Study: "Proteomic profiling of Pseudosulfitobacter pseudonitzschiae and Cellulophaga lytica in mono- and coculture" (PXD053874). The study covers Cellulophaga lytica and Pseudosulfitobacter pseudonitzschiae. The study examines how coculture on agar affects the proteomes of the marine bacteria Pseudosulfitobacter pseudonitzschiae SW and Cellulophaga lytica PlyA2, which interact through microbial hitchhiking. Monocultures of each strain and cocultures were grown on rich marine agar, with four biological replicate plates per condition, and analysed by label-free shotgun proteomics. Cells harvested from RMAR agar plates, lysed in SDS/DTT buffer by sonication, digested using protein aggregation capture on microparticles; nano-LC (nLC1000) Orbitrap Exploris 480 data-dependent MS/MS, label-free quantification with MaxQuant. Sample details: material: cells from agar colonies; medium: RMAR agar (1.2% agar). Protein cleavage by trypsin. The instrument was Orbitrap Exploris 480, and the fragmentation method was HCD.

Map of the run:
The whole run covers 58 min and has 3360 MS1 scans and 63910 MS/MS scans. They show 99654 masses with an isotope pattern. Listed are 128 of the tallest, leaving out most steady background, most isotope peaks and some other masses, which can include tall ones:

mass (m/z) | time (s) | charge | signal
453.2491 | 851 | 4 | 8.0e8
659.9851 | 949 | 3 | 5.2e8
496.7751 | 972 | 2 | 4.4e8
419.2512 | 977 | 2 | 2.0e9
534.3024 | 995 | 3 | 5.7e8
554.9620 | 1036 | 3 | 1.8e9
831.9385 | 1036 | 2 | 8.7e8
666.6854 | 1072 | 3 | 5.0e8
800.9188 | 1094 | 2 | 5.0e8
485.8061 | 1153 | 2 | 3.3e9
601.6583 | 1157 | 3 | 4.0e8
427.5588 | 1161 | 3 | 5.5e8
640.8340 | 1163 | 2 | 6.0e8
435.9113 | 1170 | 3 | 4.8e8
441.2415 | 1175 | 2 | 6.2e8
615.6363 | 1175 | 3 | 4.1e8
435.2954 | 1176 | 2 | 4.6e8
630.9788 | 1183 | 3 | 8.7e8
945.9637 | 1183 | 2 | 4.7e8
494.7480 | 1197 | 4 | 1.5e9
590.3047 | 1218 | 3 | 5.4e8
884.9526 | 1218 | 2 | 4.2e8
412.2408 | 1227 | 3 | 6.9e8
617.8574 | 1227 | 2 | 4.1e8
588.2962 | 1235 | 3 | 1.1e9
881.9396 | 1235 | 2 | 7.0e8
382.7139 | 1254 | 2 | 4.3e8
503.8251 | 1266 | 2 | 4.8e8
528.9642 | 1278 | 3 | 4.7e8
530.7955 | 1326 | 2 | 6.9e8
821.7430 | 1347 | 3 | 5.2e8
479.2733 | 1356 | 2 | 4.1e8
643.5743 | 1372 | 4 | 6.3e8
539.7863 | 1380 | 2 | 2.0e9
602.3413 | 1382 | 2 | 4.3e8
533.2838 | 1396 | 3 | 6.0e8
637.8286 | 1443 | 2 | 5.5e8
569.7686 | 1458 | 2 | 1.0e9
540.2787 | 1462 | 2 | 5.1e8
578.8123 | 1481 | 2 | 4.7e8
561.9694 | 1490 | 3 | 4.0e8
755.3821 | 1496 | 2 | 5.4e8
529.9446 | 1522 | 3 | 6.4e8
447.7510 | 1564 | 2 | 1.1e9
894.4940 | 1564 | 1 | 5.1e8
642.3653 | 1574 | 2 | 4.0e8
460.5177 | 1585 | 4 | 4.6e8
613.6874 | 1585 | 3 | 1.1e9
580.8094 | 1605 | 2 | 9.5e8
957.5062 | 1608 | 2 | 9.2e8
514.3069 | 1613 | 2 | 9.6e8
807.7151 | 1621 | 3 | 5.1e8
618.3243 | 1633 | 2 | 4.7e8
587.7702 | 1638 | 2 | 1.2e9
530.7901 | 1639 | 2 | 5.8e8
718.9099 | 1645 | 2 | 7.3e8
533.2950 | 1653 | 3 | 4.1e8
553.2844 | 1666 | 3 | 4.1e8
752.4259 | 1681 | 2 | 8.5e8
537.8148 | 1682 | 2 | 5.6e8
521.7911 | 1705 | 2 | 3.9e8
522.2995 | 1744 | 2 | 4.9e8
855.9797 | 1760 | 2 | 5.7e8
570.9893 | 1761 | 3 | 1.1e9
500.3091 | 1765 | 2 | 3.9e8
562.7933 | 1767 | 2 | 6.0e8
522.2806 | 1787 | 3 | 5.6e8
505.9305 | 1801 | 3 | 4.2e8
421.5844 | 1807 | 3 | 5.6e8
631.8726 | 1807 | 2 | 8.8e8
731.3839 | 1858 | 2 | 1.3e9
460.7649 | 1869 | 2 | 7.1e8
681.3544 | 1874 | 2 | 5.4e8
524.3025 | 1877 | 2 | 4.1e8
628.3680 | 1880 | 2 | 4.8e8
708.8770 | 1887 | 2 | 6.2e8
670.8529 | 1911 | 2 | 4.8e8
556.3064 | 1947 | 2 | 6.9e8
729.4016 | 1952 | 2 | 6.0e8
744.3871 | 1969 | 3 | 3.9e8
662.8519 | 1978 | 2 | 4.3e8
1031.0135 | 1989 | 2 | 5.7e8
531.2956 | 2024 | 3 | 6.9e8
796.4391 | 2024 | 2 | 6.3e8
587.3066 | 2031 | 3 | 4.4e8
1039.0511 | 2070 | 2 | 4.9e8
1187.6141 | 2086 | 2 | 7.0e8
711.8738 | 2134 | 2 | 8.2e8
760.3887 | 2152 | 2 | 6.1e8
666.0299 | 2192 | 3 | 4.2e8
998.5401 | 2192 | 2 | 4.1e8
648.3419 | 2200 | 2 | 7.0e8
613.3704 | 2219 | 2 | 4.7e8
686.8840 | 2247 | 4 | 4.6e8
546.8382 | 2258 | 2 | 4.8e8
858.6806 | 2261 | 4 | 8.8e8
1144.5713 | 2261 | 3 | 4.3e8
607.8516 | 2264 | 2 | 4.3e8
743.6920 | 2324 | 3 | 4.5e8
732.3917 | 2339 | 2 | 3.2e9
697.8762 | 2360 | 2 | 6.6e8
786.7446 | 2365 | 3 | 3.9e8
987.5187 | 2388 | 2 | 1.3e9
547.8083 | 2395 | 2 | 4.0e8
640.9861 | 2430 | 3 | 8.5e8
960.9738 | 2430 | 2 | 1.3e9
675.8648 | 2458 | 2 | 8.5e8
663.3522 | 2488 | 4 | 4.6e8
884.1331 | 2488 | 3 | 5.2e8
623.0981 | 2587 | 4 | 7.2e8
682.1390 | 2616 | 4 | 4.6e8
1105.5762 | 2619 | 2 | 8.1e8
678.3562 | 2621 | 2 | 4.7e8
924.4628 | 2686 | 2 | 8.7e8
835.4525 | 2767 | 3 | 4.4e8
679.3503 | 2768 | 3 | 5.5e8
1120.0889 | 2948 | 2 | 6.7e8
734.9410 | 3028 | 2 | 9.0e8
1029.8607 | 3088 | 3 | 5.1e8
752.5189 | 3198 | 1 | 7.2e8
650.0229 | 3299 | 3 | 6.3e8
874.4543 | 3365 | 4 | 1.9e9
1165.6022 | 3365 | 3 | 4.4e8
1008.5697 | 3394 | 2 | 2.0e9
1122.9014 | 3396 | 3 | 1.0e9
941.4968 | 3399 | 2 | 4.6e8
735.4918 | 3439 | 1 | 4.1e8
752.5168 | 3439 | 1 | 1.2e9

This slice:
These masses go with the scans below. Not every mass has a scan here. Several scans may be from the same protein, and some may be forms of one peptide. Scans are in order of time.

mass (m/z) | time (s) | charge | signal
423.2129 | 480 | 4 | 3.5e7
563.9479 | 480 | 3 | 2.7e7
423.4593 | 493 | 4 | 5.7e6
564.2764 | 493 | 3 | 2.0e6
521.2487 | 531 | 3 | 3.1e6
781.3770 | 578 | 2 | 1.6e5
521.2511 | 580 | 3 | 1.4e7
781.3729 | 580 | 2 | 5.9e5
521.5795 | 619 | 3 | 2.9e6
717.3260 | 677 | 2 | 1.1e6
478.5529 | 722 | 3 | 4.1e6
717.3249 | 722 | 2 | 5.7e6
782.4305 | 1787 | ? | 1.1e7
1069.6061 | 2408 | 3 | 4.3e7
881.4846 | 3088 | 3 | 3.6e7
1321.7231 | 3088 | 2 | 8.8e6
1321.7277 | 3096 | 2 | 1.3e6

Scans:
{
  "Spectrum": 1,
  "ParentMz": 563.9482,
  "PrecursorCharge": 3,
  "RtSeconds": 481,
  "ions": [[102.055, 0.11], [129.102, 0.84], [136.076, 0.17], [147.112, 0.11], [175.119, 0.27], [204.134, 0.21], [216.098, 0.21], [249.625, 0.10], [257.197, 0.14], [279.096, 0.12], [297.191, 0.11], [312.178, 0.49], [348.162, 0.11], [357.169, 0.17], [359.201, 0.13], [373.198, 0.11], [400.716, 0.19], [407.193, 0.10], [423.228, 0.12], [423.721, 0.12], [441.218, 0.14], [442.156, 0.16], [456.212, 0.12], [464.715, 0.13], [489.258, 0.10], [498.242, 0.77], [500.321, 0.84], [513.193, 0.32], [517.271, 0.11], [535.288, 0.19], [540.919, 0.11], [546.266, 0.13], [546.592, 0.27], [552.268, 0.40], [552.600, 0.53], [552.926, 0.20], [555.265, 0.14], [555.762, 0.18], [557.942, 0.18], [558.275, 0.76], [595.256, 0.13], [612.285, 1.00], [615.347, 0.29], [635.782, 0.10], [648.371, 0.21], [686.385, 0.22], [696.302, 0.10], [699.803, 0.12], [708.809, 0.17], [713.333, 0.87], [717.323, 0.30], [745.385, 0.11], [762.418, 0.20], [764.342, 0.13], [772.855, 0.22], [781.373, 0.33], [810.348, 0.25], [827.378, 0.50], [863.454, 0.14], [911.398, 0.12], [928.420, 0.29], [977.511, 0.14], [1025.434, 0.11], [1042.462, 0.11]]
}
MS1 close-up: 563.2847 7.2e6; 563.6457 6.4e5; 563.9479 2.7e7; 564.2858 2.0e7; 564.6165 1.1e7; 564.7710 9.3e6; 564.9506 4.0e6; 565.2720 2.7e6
Annotation: 175.119 y1+ +R; 312.178 y2+ +H; 441.218 y3+ +E; 498.242 y4+ +G; 249.625 y4++; 612.285 y5+ +N; 713.333 y6+ +T; 357.169 y6++; 827.378 y7+ +N; 928.420 y8+ +T; 464.715 y8++; 1042.462 y9+ +N; 717.323 y12++ +YDL; 781.373 y13++ +K; 257.197 b2+ +KK; 129.102 b2++; 535.288 b4+ +YD; 648.371 b5+ +L; 762.418 b6+ +N; 863.454 b7+ +T; 977.511 b8+ +N; 489.258 b8++; 595.256 y5-NH3+; 696.302 y6-NH3+; 348.162 y6-H2O++; 810.348 y7-NH3+; 911.398 y8-NH3+; 1025.434 y9-NH3+; 708.809 y12-NH3++; 772.855 y13-NH3++; 517.271 b4-H2O+; 745.385 b6-NH3+; 373.198 b6-NH3++; 423.228 b7-H2O++; 423.721 b7-NH3++; 557.942 precursor-H2O+++; 558.275 precursor-NH3+++; 216.098 internal NT; 279.096 internal YD; 407.193 internal KYD; 102.055 imm. E; 136.076 imm. Y
Likeliest peptide: KKYDLNTNTNGEHR (secure)
From: Na(+)-translocating NADH-quinone reductase subunit A (nqrA, F0RB65)

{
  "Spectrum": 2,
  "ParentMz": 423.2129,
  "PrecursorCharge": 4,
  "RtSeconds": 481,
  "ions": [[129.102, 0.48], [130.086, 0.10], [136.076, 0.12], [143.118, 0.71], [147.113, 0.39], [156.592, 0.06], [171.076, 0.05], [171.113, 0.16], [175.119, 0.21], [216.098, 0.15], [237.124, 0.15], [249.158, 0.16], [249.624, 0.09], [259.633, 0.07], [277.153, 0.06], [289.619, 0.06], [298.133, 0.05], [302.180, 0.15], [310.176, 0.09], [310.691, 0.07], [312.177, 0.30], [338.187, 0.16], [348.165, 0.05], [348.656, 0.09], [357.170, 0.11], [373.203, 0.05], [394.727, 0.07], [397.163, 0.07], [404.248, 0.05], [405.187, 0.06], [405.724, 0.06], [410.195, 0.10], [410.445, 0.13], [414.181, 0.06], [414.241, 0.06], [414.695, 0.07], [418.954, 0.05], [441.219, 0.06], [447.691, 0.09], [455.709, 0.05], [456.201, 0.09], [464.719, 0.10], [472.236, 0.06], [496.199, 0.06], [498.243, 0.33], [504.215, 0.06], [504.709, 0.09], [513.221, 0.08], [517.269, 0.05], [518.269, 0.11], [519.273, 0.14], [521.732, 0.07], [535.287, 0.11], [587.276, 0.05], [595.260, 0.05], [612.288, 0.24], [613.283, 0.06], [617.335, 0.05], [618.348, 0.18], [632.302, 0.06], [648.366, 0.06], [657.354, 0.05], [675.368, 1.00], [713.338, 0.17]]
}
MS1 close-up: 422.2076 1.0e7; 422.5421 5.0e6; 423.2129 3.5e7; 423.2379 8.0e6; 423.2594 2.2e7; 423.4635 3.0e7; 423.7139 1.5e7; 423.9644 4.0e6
Same neutral mass as scan 1, in a different charge state and at about the same time. The peaks in common include that scan's y2+, y3+, y4+, y4++, y5+, y6+, y6++ and y8++.
Annotation: 175.119 y1+ +R; 312.177 y2+ +H; 156.592 y2++; 441.219 y3+ +E; 498.243 y4+ +G; 249.624 y4++; 612.288 y5+ +N; 713.338 y6+ +T; 357.170 y6++; 464.719 y8++ +TN; 521.732 y9++ +N; 348.165 y9+++; 129.102 b2++ +KK; 535.287 b4+ +YD; 648.366 b5+ +L; 595.260 y5-NH3+; 298.133 y5-NH3++; 348.656 y6-NH3++; 405.187 y7-H2O++; 455.709 y8-H2O++; 456.201 y8-NH3++; 513.221 y9-NH3++; 517.269 b4-H2O+; 518.269 b4-NH3+; 259.633 b4-NH3++; 373.203 b6-NH3++; 418.954 precursor-NH3++++; 136.076 imm. Y
Likeliest peptide: KKYDLNTNTNGEHR (secure)
From: Na(+)-translocating NADH-quinone reductase subunit A (nqrA, F0RB65)

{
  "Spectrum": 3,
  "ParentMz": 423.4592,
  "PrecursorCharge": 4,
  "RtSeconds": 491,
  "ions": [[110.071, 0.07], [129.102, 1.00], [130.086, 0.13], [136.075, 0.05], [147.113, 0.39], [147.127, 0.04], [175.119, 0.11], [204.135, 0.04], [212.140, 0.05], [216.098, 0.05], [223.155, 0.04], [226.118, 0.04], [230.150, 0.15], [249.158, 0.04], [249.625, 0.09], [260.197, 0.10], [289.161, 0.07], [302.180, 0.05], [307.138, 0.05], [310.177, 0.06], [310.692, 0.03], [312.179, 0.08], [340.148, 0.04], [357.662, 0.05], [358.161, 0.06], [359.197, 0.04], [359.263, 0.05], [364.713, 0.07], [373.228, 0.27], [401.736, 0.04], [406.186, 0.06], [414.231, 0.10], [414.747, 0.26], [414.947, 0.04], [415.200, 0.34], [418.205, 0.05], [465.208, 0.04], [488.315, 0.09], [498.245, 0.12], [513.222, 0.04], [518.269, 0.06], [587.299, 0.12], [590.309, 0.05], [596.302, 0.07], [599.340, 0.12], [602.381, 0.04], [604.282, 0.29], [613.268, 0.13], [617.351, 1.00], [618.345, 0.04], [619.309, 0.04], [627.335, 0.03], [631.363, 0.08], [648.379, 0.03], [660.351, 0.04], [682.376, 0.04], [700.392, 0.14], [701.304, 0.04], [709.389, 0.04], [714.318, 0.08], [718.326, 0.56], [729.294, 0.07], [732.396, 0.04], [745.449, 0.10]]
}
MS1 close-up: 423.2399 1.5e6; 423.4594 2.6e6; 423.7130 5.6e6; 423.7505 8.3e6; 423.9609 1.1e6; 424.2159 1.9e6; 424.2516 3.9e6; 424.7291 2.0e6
Compared with scan 1, this peptide measures about 0.98 Da heavier. The peaks in common include scan 1's b2++, b5+, y1+, y2+, y4+ and y4++. Shifted by that mass, divided by the ion's charge: scan 1's y5+ to 613.268, y6+ to 714.318, y6++ to 357.662, y8++ to 465.208.
Annotation: 175.119 y1+ +R; 312.179 y2+ +H; 498.245 y4+ +GE; 249.625 y4++; 613.268 y5+ +N[Deamidated]; 307.138 y5++; 714.318 y6+ +T; 357.662 y6++; 465.208 y8++ +TN; 129.102 b2++ +KK; 648.379 b5+ +YDL; 513.222 y9-H2O++; 110.071 imm. H; 136.075 imm. Y
Likeliest peptide: KKYDLNTNTN[Deamidated]GEHR (secure)
From: Na(+)-translocating NADH-quinone reductase subunit A (nqrA, F0RB65)

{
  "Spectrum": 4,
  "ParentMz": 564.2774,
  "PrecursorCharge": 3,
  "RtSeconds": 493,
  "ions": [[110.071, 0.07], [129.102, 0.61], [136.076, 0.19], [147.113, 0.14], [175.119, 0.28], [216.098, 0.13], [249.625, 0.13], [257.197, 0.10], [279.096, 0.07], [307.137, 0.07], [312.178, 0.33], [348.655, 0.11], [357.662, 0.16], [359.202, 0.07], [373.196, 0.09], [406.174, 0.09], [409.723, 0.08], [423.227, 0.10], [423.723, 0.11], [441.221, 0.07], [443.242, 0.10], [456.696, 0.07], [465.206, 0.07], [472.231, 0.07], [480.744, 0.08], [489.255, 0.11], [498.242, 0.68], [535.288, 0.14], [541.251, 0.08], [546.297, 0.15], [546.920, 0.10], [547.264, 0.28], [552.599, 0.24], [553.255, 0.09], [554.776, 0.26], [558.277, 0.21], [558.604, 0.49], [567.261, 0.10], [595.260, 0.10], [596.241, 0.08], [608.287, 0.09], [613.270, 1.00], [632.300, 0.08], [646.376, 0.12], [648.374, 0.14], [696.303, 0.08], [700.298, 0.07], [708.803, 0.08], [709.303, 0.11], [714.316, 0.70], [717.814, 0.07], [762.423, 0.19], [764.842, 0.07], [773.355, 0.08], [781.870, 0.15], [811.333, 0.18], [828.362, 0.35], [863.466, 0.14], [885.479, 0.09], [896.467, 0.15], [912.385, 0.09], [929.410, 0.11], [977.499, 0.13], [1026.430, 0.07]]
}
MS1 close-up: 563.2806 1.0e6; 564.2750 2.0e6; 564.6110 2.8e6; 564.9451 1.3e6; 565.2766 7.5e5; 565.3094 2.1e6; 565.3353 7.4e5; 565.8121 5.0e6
The same neutral mass as scan 3, in a different charge state and at about the same time. The peaks in common include that scan's y2+, y4+, y4++, y5+, y5++, y6+, y6++ and y8++.
Annotation: 175.119 y1+ +R; 312.178 y2+ +H; 441.221 y3+ +E; 498.242 y4+ +G; 249.625 y4++; 613.270 y5+ +N[Deamidated]; 307.137 y5++; 714.316 y6+ +T; 357.662 y6++; 828.362 y7+ +N; 929.410 y8+ +T; 465.206 y8++; 717.814 y12++; 781.870 y13++ +K; 257.197 b2+ +KK; 129.102 b2++; 535.288 b4+ +YD; 648.374 b5+ +L; 762.423 b6+ +N; 863.466 b7+ +T; 977.499 b8+ +N; 489.255 b8++; 595.260 y5-H2O+; 596.241 y5-NH3+; 696.303 y6-H2O+; 348.655 y6-H2O++; 811.333 y7-NH3+; 406.174 y7-NH3++; 912.385 y8-NH3+; 456.696 y8-NH3++; 1026.430 y9-NH3+; 708.803 y12-H2O++; 709.303 y12-NH3++; 773.355 y13-NH3++; 373.196 b6-NH3++; 423.227 b7-H2O++; 423.723 b7-NH3++; 480.744 b8-NH3++; 558.277 precursor-H2O+++; 558.604 precursor-NH3+++; 216.098 internal NT; 279.096 internal YD; 110.071 imm. H; 136.076 imm. Y
Likeliest peptide: KKYDLNTNTN[Deamidated]GEHR (secure)
From: Na(+)-translocating NADH-quinone reductase subunit A (nqrA, F0RB65)

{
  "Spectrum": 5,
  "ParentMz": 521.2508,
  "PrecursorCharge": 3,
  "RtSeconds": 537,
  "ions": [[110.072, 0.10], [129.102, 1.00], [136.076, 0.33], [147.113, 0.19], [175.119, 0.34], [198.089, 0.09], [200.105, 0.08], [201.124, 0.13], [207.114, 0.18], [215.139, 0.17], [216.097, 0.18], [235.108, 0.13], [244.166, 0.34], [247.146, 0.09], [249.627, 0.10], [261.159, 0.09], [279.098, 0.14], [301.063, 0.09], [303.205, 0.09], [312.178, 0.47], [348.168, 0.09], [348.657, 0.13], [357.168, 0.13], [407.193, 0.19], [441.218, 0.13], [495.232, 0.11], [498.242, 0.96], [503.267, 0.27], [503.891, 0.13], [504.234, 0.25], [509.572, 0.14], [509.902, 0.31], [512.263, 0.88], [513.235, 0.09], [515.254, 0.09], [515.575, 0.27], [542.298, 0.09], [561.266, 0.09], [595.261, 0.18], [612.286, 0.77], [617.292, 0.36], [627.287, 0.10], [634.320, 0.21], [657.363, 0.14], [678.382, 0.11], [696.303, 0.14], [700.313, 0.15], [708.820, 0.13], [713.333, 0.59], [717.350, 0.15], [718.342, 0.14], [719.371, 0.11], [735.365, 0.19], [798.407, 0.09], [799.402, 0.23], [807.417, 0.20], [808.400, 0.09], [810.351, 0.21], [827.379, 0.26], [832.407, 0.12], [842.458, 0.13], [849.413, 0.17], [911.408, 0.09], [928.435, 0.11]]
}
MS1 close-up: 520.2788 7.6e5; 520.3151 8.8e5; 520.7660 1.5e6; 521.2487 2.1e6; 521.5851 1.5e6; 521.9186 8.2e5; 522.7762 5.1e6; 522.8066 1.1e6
Against scan 2, this peptide measures about 128.09 Da lighter. The peaks in common include that scan's y1+, y2+, y3+, y4+, y4++, y5+, y6+ and y6++. Shifted by that mass: scan 2's b4+ to 407.193 (b3+ here).
Annotation: 175.119 y1+ +R; 312.178 y2+ +H; 441.218 y3+ +E; 498.242 y4+ +G; 249.627 y4++; 612.286 y5+ +N; 713.333 y6+ +T; 357.168 y6++; 827.379 y7+ +N; 928.435 y8+ +T; 407.193 b3+ +KYD; 634.320 b5+ +LN; 735.365 b6+ +T; 849.413 b7+ +N; 561.266 b10++ +TNG; 595.261 y5-NH3+; 696.303 y6-NH3+; 348.168 y6-H2O++; 348.657 y6-NH3++; 810.351 y7-NH3+; 911.408 y8-NH3+; 627.287 y11-NH3++; 708.820 y12-NH3++; 617.292 b5-NH3+; 717.350 b6-H2O+; 718.342 b6-NH3+; 515.254 precursor-H2O+++; 515.575 precursor-NH3+++; 198.089 internal NT-H2O; 216.097 internal NT; 279.098 internal YD; 110.072 imm. H; 136.076 imm. Y
Likeliest peptide: KYDLNTNTNGEHR (secure)
From: Na(+)-translocating NADH-quinone reductase subunit A (nqrA, F0RB65)

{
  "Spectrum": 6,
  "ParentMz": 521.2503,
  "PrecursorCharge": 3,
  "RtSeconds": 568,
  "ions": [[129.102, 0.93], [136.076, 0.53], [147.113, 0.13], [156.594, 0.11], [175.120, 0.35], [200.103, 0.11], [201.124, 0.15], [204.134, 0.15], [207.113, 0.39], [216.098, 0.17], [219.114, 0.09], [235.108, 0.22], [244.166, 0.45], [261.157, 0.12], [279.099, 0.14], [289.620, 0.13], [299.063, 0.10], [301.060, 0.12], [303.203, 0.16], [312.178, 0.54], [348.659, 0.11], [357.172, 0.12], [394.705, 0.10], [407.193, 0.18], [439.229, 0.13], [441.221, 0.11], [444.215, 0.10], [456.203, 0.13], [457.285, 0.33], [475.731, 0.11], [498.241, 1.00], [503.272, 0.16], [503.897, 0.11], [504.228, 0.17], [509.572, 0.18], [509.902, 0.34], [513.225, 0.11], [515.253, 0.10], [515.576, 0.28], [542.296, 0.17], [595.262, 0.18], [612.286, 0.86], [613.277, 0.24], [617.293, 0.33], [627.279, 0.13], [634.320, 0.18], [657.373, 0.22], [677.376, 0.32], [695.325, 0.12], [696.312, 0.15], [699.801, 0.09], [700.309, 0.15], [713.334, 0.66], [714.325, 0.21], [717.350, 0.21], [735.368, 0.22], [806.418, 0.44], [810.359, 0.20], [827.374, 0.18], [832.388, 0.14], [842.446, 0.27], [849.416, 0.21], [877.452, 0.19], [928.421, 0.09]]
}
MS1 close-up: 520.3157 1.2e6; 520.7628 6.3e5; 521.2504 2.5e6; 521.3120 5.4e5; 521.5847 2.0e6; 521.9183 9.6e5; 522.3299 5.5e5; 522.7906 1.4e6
Same precursor as scan 5. Recurring here: scan 5's y2+, y3+, y4+, y5+, y6+, y6++, y7+ and y8+.
Annotation: 175.120 y1+ +R; 312.178 y2+ +H; 156.594 y2++; 441.221 y3+ +E; 498.241 y4+ +G; 612.286 y5+ +N; 713.334 y6+ +T; 357.172 y6++; 827.374 y7+ +N; 928.421 y8+ +T; 407.193 b3+ +KYD; 634.320 b5+ +LN; 735.368 b6+ +T; 849.416 b7+ +N; 475.731 b8++ +T; 595.262 y5-NH3+; 695.325 y6-H2O+; 696.312 y6-NH3+; 348.659 y6-NH3++; 456.203 y8-NH3++; 513.225 y9-NH3++; 627.279 y11-NH3++; 617.293 b5-NH3+; 717.350 b6-H2O+; 832.388 b7-NH3+; 515.253 precursor-H2O+++; 515.576 precursor-NH3+++; 216.098 internal NT; 279.099 internal YD; 136.076 imm. Y
Likeliest peptide: KYDLNTNTNGEHR (secure)
From: Na(+)-translocating NADH-quinone reductase subunit A (nqrA, F0RB65)
Probably co-isolated: YAEGYPGKR (2+), giving 235.108 b2+; 457.285 y4+; 677.376 y6+; 806.418 y7+; 877.452 y8+

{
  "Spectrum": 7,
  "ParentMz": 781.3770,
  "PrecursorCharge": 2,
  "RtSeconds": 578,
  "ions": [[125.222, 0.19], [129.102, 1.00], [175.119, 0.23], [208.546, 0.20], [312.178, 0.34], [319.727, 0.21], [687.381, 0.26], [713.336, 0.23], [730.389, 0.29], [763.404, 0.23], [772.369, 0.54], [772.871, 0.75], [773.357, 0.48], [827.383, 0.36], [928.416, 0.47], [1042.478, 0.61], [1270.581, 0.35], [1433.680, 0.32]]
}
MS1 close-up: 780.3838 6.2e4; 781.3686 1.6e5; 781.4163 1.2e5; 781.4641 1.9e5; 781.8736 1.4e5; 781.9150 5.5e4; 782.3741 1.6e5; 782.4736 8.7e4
Same neutral mass as scan 5, at another charge. Shared peaks include scan 5's y1+, y2+, y6+, y7+ and y8+.
Annotation: 175.119 y1+ +R; 312.178 y2+ +H; 713.336 y6+; 827.383 y7+ +N; 928.416 y8+ +T; 1042.478 y9+ +N; 1270.581 y11+ +DL; 772.369 precursor-H2O++; 772.871 precursor-NH3++
Likeliest peptide: KYDLNTNTNGEHR (secure)
From: Na(+)-translocating NADH-quinone reductase subunit A (nqrA, F0RB65)

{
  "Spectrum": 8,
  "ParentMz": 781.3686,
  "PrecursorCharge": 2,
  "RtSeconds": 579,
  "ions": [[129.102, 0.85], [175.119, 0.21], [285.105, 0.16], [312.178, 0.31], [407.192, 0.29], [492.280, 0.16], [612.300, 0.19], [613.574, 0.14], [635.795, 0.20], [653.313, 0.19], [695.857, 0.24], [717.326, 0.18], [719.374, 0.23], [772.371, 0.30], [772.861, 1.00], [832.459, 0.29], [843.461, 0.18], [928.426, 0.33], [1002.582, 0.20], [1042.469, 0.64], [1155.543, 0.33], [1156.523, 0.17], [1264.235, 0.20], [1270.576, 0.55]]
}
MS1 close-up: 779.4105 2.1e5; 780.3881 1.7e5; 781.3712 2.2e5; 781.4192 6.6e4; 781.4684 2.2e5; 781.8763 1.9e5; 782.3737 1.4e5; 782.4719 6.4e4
Same neutral mass as scan 6, at another charge and at about the same time. The peaks in common include that scan's b3+, y1+, y2+ and y8+.
Annotation: 175.119 y1+ +R; 312.178 y2+ +H; 928.426 y8+; 1042.469 y9+ +N; 1155.543 y10+ +L; 1270.576 y11+ +D; 635.795 y11++; 717.326 y12++ +Y; 407.192 b3+ +KYD; 772.371 precursor-H2O++; 772.861 precursor-NH3++
Likeliest peptide: KYDLNTNTNGEHR (probable)
From: Na(+)-translocating NADH-quinone reductase subunit A (nqrA, F0RB65)

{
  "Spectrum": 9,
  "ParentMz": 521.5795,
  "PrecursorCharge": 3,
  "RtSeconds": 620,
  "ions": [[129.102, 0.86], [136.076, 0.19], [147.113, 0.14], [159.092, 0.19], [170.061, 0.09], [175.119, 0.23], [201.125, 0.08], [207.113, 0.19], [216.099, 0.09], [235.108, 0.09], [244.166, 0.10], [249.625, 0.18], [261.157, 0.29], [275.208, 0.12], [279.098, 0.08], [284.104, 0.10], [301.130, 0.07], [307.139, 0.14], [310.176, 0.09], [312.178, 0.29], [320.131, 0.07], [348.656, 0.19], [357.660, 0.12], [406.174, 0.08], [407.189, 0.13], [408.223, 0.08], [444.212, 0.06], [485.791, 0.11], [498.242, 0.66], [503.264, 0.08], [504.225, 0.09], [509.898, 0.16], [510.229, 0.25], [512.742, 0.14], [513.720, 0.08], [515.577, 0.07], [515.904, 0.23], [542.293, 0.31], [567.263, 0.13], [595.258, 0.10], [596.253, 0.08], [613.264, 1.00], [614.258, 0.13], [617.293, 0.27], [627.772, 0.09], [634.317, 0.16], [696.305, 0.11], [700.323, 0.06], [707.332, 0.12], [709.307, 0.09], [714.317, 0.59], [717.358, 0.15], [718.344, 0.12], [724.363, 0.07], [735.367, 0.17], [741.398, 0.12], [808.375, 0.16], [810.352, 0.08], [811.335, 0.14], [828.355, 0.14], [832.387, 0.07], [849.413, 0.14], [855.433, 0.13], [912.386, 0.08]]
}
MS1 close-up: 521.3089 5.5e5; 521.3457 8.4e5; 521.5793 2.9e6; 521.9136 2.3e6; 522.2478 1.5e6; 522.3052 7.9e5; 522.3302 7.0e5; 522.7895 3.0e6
Relative to scan 7, the neutral mass is about 0.98 Da heavier. The peaks in common include scan 7's y1+ and y2+. Moved by the same mass: that scan's y6+ to 714.317, y7+ to 828.355.
Annotation: 175.119 y1+ +R; 312.178 y2+ +H; 498.242 y4+ +GE; 249.625 y4++; 613.264 y5+ +N[Deamidated]; 307.139 y5++; 714.317 y6+ +T; 357.660 y6++; 828.355 y7+ +N; 407.189 b3+ +KYD; 634.317 b5+ +LN; 735.367 b6+ +T; 849.413 b7+ +N; 595.258 y5-H2O+; 596.253 y5-NH3+; 696.305 y6-H2O+; 348.656 y6-H2O++; 810.352 y7-H2O+; 811.335 y7-NH3+; 406.174 y7-NH3++; 912.386 y8-NH3+; 513.720 y9-NH3++; 627.772 y11-NH3++; 709.307 y12-NH3++; 617.293 b5-NH3+; 717.358 b6-H2O+; 718.344 b6-NH3+; 832.387 b7-NH3+; 515.577 precursor-H2O+++; 515.904 precursor-NH3+++; 216.099 internal NT; 279.098 internal YD; 444.212 internal DLNT; 136.076 imm. Y
Likeliest peptide: KYDLNTNTN[Deamidated]GEHR (secure)
From: Na(+)-translocating NADH-quinone reductase subunit A (nqrA, F0RB65)

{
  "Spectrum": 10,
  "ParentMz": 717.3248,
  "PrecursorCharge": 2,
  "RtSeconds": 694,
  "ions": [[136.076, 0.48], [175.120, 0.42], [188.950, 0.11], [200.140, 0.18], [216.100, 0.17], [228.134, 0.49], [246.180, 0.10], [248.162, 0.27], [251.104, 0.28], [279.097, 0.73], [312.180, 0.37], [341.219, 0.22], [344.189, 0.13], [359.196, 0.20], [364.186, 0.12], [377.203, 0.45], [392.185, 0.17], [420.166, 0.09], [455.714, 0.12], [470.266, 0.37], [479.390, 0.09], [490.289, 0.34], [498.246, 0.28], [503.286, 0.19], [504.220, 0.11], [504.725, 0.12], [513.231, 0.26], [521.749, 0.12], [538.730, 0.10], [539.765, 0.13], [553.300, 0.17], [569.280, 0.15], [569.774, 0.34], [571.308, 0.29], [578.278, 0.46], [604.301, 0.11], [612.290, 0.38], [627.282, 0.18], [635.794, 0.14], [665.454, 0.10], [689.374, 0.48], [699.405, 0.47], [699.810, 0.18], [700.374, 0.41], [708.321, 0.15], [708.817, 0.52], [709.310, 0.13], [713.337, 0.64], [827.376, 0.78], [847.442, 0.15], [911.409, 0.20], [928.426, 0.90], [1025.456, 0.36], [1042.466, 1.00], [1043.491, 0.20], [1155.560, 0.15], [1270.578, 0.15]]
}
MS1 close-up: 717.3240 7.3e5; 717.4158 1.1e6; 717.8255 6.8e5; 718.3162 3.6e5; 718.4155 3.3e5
Compared with scan 8, the neutral mass is about 128.09 Da lighter. Shared peaks include scan 8's y1+, y2+, y8+, y9+, y10+, y11+ and y11++. Shifted by that mass: that scan's b3+ to 279.097 (b2+ here).
Annotation: 175.120 y1+ +R; 312.180 y2+ +H; 498.246 y4+ +GE; 612.290 y5+ +N; 713.337 y6+ +T; 827.376 y7+ +N; 928.426 y8+ +T; 1042.466 y9+ +N; 1155.560 y10+ +L; 578.278 y10++; 1270.578 y11+ +D; 635.794 y11++; 279.097 b2+ +YD; 392.185 b3+ +L; 911.409 y8-NH3+; 455.714 y8-H2O++; 1025.456 y9-NH3+; 513.231 y9-NH3++; 569.280 y10-H2O++; 569.774 y10-NH3++; 627.282 y11-NH3++; 251.104 a2+; 364.186 a3+; 708.321 precursor-H2O++; 708.817 precursor-NH3++; 200.140 internal LN-CO; 216.100 internal NT; 228.134 internal LN; 136.076 imm. Y
Likeliest peptide: YDLNTNTNGEHR (secure)
From: Na(+)-translocating NADH-quinone reductase subunit A (nqrA, F0RB65)

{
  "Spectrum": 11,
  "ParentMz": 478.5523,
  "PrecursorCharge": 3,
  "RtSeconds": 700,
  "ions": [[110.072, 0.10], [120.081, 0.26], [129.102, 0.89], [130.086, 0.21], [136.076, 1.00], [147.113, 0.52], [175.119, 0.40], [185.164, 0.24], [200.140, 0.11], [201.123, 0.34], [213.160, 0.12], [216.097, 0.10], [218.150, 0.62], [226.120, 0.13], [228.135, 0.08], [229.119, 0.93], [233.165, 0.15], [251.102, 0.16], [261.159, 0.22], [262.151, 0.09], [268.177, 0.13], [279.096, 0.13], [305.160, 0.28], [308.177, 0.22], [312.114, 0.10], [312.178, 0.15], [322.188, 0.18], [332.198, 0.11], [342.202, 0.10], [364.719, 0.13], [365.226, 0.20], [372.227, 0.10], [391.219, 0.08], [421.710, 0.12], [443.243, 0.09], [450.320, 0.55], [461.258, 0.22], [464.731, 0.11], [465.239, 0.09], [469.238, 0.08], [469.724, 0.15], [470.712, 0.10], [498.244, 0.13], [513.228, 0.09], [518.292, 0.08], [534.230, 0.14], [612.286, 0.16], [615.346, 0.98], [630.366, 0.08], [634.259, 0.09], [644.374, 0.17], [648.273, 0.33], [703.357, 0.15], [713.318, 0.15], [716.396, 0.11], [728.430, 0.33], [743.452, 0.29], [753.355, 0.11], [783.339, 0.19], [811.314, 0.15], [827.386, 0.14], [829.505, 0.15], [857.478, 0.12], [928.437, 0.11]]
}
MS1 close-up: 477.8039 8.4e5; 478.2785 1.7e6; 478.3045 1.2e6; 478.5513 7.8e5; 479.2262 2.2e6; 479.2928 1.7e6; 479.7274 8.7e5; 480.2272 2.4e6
Same neutral mass as scan 10, in a different charge state and at about the same time. Shared peaks include scan 10's b2+, y1+, y2+, y4+, y5+, y7+ and y8+.
Annotation: 175.119 y1+ +R; 312.178 y2+ +H; 498.244 y4+ +GE; 612.286 y5+ +N; 713.318 y6+ +T; 827.386 y7+ +N; 928.437 y8+ +T; 279.096 b2+ +YD; 513.228 y9-NH3++; 251.102 a2+; 110.072 imm. H; 136.076 imm. Y
Likeliest peptide: YDLNTNTNGEHR (secure)
From: Na(+)-translocating NADH-quinone reductase subunit A (nqrA, F0RB65)

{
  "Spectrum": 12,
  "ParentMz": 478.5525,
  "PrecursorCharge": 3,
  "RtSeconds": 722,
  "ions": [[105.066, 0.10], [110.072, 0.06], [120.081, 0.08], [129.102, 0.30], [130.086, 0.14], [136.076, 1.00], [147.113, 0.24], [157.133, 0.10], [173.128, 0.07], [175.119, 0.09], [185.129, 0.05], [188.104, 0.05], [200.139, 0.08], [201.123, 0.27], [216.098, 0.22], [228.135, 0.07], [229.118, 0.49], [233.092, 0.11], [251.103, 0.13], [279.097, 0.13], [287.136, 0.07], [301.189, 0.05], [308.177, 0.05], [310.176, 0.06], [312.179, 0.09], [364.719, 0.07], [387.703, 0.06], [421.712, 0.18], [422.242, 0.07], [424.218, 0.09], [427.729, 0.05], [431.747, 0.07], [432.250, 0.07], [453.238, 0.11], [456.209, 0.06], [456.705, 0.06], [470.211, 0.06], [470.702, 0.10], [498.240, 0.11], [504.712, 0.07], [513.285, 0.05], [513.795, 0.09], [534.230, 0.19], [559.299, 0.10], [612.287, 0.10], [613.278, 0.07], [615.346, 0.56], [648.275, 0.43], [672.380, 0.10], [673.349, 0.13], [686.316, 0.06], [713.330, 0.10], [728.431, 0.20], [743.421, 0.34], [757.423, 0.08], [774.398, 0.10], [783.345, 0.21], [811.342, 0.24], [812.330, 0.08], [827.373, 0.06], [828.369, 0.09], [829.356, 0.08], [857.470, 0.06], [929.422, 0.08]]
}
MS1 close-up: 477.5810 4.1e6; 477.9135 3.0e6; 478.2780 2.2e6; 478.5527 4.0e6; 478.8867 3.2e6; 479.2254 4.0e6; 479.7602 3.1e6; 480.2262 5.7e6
Same precursor as scan 11 and at about the same time. Recurring here: scan 11's b2+, y1+, y2+, y4+, y5+, y6+ and y7+.
Annotation: 175.119 y1+ +R; 312.179 y2+ +H; 498.240 y4+ +GE; 612.287 y5+ +N; 713.330 y6+ +T; 827.373 y7+ +N; 279.097 b2+ +YD; 251.103 a2+; 110.072 imm. H; 136.076 imm. Y
Likeliest peptide: YDLNTNTNGEHR (secure)
From: Na(+)-translocating NADH-quinone reductase subunit A (nqrA, F0RB65)
Probably co-isolated: DRFDNYK (2+), giving 147.113 y1+; 310.176 y2+; 424.218 y3+; 534.230 b4+; 648.275 b5+; 686.316 y5+

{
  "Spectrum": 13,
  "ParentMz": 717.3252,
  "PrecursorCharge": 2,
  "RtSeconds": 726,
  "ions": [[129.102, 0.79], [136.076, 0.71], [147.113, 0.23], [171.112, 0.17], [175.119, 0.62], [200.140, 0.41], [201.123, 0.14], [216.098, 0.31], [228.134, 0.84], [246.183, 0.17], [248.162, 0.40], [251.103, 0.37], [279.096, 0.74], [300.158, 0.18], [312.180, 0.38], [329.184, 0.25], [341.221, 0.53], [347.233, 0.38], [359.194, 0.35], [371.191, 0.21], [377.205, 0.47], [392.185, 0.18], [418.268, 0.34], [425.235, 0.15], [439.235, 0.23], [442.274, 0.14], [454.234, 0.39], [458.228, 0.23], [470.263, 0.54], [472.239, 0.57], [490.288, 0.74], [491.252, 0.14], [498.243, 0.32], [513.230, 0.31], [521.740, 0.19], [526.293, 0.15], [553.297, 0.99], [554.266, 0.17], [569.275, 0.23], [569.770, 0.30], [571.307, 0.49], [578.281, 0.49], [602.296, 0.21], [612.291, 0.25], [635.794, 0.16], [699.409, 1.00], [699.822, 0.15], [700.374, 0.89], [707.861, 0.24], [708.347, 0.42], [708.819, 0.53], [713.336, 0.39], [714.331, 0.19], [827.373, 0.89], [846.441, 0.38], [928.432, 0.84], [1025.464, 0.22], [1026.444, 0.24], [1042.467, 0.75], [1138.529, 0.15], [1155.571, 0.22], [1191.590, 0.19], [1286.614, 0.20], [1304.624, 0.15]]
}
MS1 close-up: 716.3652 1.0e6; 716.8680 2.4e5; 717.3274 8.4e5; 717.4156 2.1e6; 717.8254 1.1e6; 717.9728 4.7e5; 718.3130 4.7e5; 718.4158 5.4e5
Same neutral mass as scan 12, in a different charge state and at about the same time. Shared peaks include that scan's b2+, y1+, y2+, y4+, y5+, y6+ and y7+.
Annotation: 175.119 y1+ +R; 312.180 y2+ +H; 498.243 y4+ +GE; 612.291 y5+ +N; 713.336 y6+ +T; 827.373 y7+ +N; 928.432 y8+ +T; 1042.467 y9+ +N; 521.740 y9++; 1155.571 y10+ +L; 578.281 y10++; 635.794 y11++ +D; 279.096 b2+ +YD; 392.185 b3+ +L; 513.230 y9-NH3++; 1138.529 y10-NH3+; 569.275 y10-H2O++; 569.770 y10-NH3++; 251.103 a2+; 708.819 precursor-NH3++; 329.184 internal LNT; 136.076 imm. Y
Likeliest peptide: YDLNTNTNGEHR (secure)
From: Na(+)-translocating NADH-quinone reductase subunit A (nqrA, F0RB65)

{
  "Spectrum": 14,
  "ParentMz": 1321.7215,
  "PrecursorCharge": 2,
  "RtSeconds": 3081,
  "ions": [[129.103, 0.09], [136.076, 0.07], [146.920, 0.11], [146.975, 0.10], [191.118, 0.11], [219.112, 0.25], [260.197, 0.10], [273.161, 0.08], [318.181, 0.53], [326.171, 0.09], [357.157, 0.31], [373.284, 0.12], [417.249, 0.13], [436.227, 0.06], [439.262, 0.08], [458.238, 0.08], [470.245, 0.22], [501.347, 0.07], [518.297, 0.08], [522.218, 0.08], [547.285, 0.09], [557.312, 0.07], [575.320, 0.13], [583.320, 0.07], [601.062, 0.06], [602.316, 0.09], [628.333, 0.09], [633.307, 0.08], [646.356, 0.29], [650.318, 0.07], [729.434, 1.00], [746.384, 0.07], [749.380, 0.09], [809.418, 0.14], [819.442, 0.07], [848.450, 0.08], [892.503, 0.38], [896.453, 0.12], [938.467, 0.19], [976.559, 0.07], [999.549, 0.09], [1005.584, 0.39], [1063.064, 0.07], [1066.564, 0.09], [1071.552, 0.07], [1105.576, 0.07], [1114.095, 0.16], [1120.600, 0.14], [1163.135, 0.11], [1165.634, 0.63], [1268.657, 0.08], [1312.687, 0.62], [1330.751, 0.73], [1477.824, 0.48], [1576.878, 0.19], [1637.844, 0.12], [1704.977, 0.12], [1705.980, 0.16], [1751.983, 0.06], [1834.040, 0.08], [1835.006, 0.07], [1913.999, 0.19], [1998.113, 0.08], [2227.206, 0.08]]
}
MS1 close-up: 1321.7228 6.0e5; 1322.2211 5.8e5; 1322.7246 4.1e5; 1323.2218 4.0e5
Annotation: 260.197 y2+ +LK; 373.284 y3+ +L; 501.347 y4+ +Q; 729.434 y6+ +PM; 892.503 y7+ +Y; 1005.584 y8+ +I; 1120.600 y9+ +D; 1330.751 y11+ +PL; 1477.824 y12+ +F; 1576.878 y13+ +V; 1704.977 y14+ +K; 1834.040 y15+ +E; 1063.064 y18++ +GAY; 1163.135 y20++ +VT; 219.112 b2+ +AF; 318.181 b3+ +V; 417.249 b4+ +V; 518.297 b5+ +T; 575.320 b6+ +G; 646.356 b7+ +A; 809.418 b8+ +Y; 938.467 b9+ +E; 1066.564 b10+ +K; 1165.634 b11+ +V; 583.320 b11++; 1312.687 b12+ +F; 1637.844 b15+ +PLD; 819.442 b15++; 1913.999 b17+ +IY; 1071.552 b19++ +PM; 129.103 y1-H2O+; 557.312 b6-H2O+; 628.333 b7-H2O+; 191.118 a2+; 326.171 internal PLD; 357.157 internal PMQ; 470.245 internal PMQL; 602.316 internal PLDIY; 136.076 imm. Y; 1705.980 y14+ iso1
Likeliest peptide: AFVVTGAYEKVFPLDIYPMQLLK (secure)
From: Na(+)-translocating NADH-quinone reductase subunit A (nqrA, F0RB65)

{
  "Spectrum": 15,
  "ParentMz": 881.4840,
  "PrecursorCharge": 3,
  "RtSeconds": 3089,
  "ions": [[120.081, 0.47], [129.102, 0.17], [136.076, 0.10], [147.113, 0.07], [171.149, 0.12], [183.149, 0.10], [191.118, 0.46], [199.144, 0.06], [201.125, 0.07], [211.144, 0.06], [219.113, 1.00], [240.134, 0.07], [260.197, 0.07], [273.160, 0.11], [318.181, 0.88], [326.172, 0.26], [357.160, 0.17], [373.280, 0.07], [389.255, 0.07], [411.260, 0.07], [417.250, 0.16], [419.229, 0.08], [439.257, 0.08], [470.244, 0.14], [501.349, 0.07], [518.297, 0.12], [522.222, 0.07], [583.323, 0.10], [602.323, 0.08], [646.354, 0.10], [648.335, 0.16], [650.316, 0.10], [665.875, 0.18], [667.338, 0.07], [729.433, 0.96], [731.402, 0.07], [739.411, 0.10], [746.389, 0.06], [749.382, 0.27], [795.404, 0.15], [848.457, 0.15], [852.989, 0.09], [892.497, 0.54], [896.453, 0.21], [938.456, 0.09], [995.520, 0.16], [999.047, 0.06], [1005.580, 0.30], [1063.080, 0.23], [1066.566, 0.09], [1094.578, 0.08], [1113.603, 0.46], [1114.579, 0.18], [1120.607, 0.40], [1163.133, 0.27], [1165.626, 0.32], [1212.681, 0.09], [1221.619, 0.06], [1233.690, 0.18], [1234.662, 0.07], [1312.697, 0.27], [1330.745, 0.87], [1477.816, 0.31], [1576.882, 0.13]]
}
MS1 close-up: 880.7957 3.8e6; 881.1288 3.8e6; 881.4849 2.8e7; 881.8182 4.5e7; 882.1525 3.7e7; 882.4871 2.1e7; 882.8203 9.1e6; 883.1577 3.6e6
Same neutral mass as scan 14, at another charge and at about the same time. Shared peaks include that scan's y7+, y8+, y9+, y11+, y12+, y13+, y18++ and y20++.
Annotation: 147.113 y1+ +K; 260.197 y2+ +L; 373.280 y3+ +L; 729.433 y6+ +PMQ; 892.497 y7+ +Y; 1005.580 y8+ +I; 1120.607 y9+ +D; 1233.690 y10+ +L; 1330.745 y11+ +P; 665.875 y11++; 1477.816 y12+ +F; 739.411 y12++; 1576.882 y13+ +V; 852.989 y14++ +K; 999.047 y16++ +YE; 1063.080 y18++ +GA; 1113.603 y19++ +T; 1163.133 y20++ +V; 219.113 b2+ +AF; 318.181 b3+ +V; 417.250 b4+ +V; 518.297 b5+ +T; 646.354 b7+ +GA; 938.456 b9+ +YE; 1066.566 b10+ +K; 1165.626 b11+ +V; 583.323 b11++; 1312.697 b12+ +F; 129.102 y1-H2O+; 648.335 b12-NH3++; 191.118 a2+; 389.255 a4+; 171.149 internal VV-CO; 183.149 internal PL-CO; 199.144 internal VV; 201.125 internal VT; 211.144 internal PL; 326.172 internal PLD; 357.160 internal PMQ; 439.257 internal PLDI; 470.244 internal PMQL; 602.323 internal PLDIY; 120.081 imm. F; 136.076 imm. Y
Likeliest peptide: AFVVTGAYEKVFPLDIYPMQLLK (secure)
From: Na(+)-translocating NADH-quinone reductase subunit A (nqrA, F0RB65)

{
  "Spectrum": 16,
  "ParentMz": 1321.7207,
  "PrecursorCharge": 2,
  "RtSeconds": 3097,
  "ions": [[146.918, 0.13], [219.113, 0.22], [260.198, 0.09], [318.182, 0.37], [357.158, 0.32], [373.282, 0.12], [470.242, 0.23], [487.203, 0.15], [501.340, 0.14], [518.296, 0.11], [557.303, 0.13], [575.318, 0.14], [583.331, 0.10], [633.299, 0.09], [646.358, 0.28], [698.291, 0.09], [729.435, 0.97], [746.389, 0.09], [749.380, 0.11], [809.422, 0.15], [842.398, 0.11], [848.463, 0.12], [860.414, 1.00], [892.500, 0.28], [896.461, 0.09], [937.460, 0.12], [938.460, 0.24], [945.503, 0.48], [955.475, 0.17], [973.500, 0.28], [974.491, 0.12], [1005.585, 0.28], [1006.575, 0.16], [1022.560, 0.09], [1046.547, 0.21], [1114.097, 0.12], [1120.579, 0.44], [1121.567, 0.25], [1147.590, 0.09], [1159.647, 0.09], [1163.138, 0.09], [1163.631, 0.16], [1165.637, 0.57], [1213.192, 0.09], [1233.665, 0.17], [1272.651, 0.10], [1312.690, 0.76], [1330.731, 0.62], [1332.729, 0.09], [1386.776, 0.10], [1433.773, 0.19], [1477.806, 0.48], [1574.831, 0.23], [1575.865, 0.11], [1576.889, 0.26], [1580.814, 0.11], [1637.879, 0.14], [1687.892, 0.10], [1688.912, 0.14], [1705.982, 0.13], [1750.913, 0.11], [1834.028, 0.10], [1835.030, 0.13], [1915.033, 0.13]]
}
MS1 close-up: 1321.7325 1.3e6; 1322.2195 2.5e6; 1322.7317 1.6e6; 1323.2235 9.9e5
Same precursor as scan 14 and at about the same time. The peaks in common include scan 14's y6+, y7+, y8+, y11+, y12+, y13+, y15+ and y20++.
Annotation: 260.198 y2+ +LK; 373.282 y3+ +L; 501.340 y4+ +Q; 729.435 y6+ +PM; 892.500 y7+ +Y; 1005.585 y8+ +I; 1330.731 y11+ +PLD; 1477.806 y12+ +F; 1576.889 y13+ +V; 1834.028 y15+ +EK; 1163.138 y20++; 219.113 b2+ +AF; 318.182 b3+ +V; 518.296 b5+ +VT; 575.318 b6+ +G; 646.358 b7+ +A; 809.422 b8+ +Y; 938.460 b9+ +E; 1165.637 b11+ +KV; 1312.690 b12+ +F; 1637.879 b15+ +PLD; 557.303 b6-H2O+; 357.158 internal PMQ; 470.242 internal PMQL; 583.331 internal PMQLL; 1163.631 y20++ iso1; 1835.030 y15+ iso1
Likeliest peptide: AFVVTGAYEKVFPLDIYPMQLLK (secure)
From: Na(+)-translocating NADH-quinone reductase subunit A (nqrA, F0RB65)

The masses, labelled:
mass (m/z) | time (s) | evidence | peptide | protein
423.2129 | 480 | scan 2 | KKYDLNTNTNGEHR | nqrA
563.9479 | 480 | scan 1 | KKYDLNTNTNGEHR | nqrA
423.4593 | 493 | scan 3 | KKYDLNTNTN[Deamidated]GEHR | nqrA
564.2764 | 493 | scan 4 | KKYDLNTNTN[Deamidated]GEHR | nqrA
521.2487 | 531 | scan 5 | KYDLNTNTNGEHR | nqrA
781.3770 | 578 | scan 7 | KYDLNTNTNGEHR | nqrA
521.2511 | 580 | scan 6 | KYDLNTNTNGEHR | nqrA
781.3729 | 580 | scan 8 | KYDLNTNTNGEHR | nqrA
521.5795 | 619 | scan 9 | KYDLNTNTN[Deamidated]GEHR | nqrA
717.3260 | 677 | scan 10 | YDLNTNTNGEHR | nqrA
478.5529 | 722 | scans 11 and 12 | YDLNTNTNGEHR | nqrA
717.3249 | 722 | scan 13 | YDLNTNTNGEHR | nqrA
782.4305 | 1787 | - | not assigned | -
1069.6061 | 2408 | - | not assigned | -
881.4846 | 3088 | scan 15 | AFVVTGAYEKVFPLDIYPMQLLK | nqrA
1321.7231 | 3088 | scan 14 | AFVVTGAYEKVFPLDIYPMQLLK | nqrA
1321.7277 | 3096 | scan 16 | AFVVTGAYEKVFPLDIYPMQLLK | nqrA

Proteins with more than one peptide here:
- Scans 1, 2, 3, 4, 5, 6, 7, 8, 9, 10, 11, 12, 13, 14, 15 and 16: 4 peptides of Na(+)-translocating NADH-quinone reductase subunit A (nqrA, F0RB65). These scans cover residues 361-397 of its 449 residues.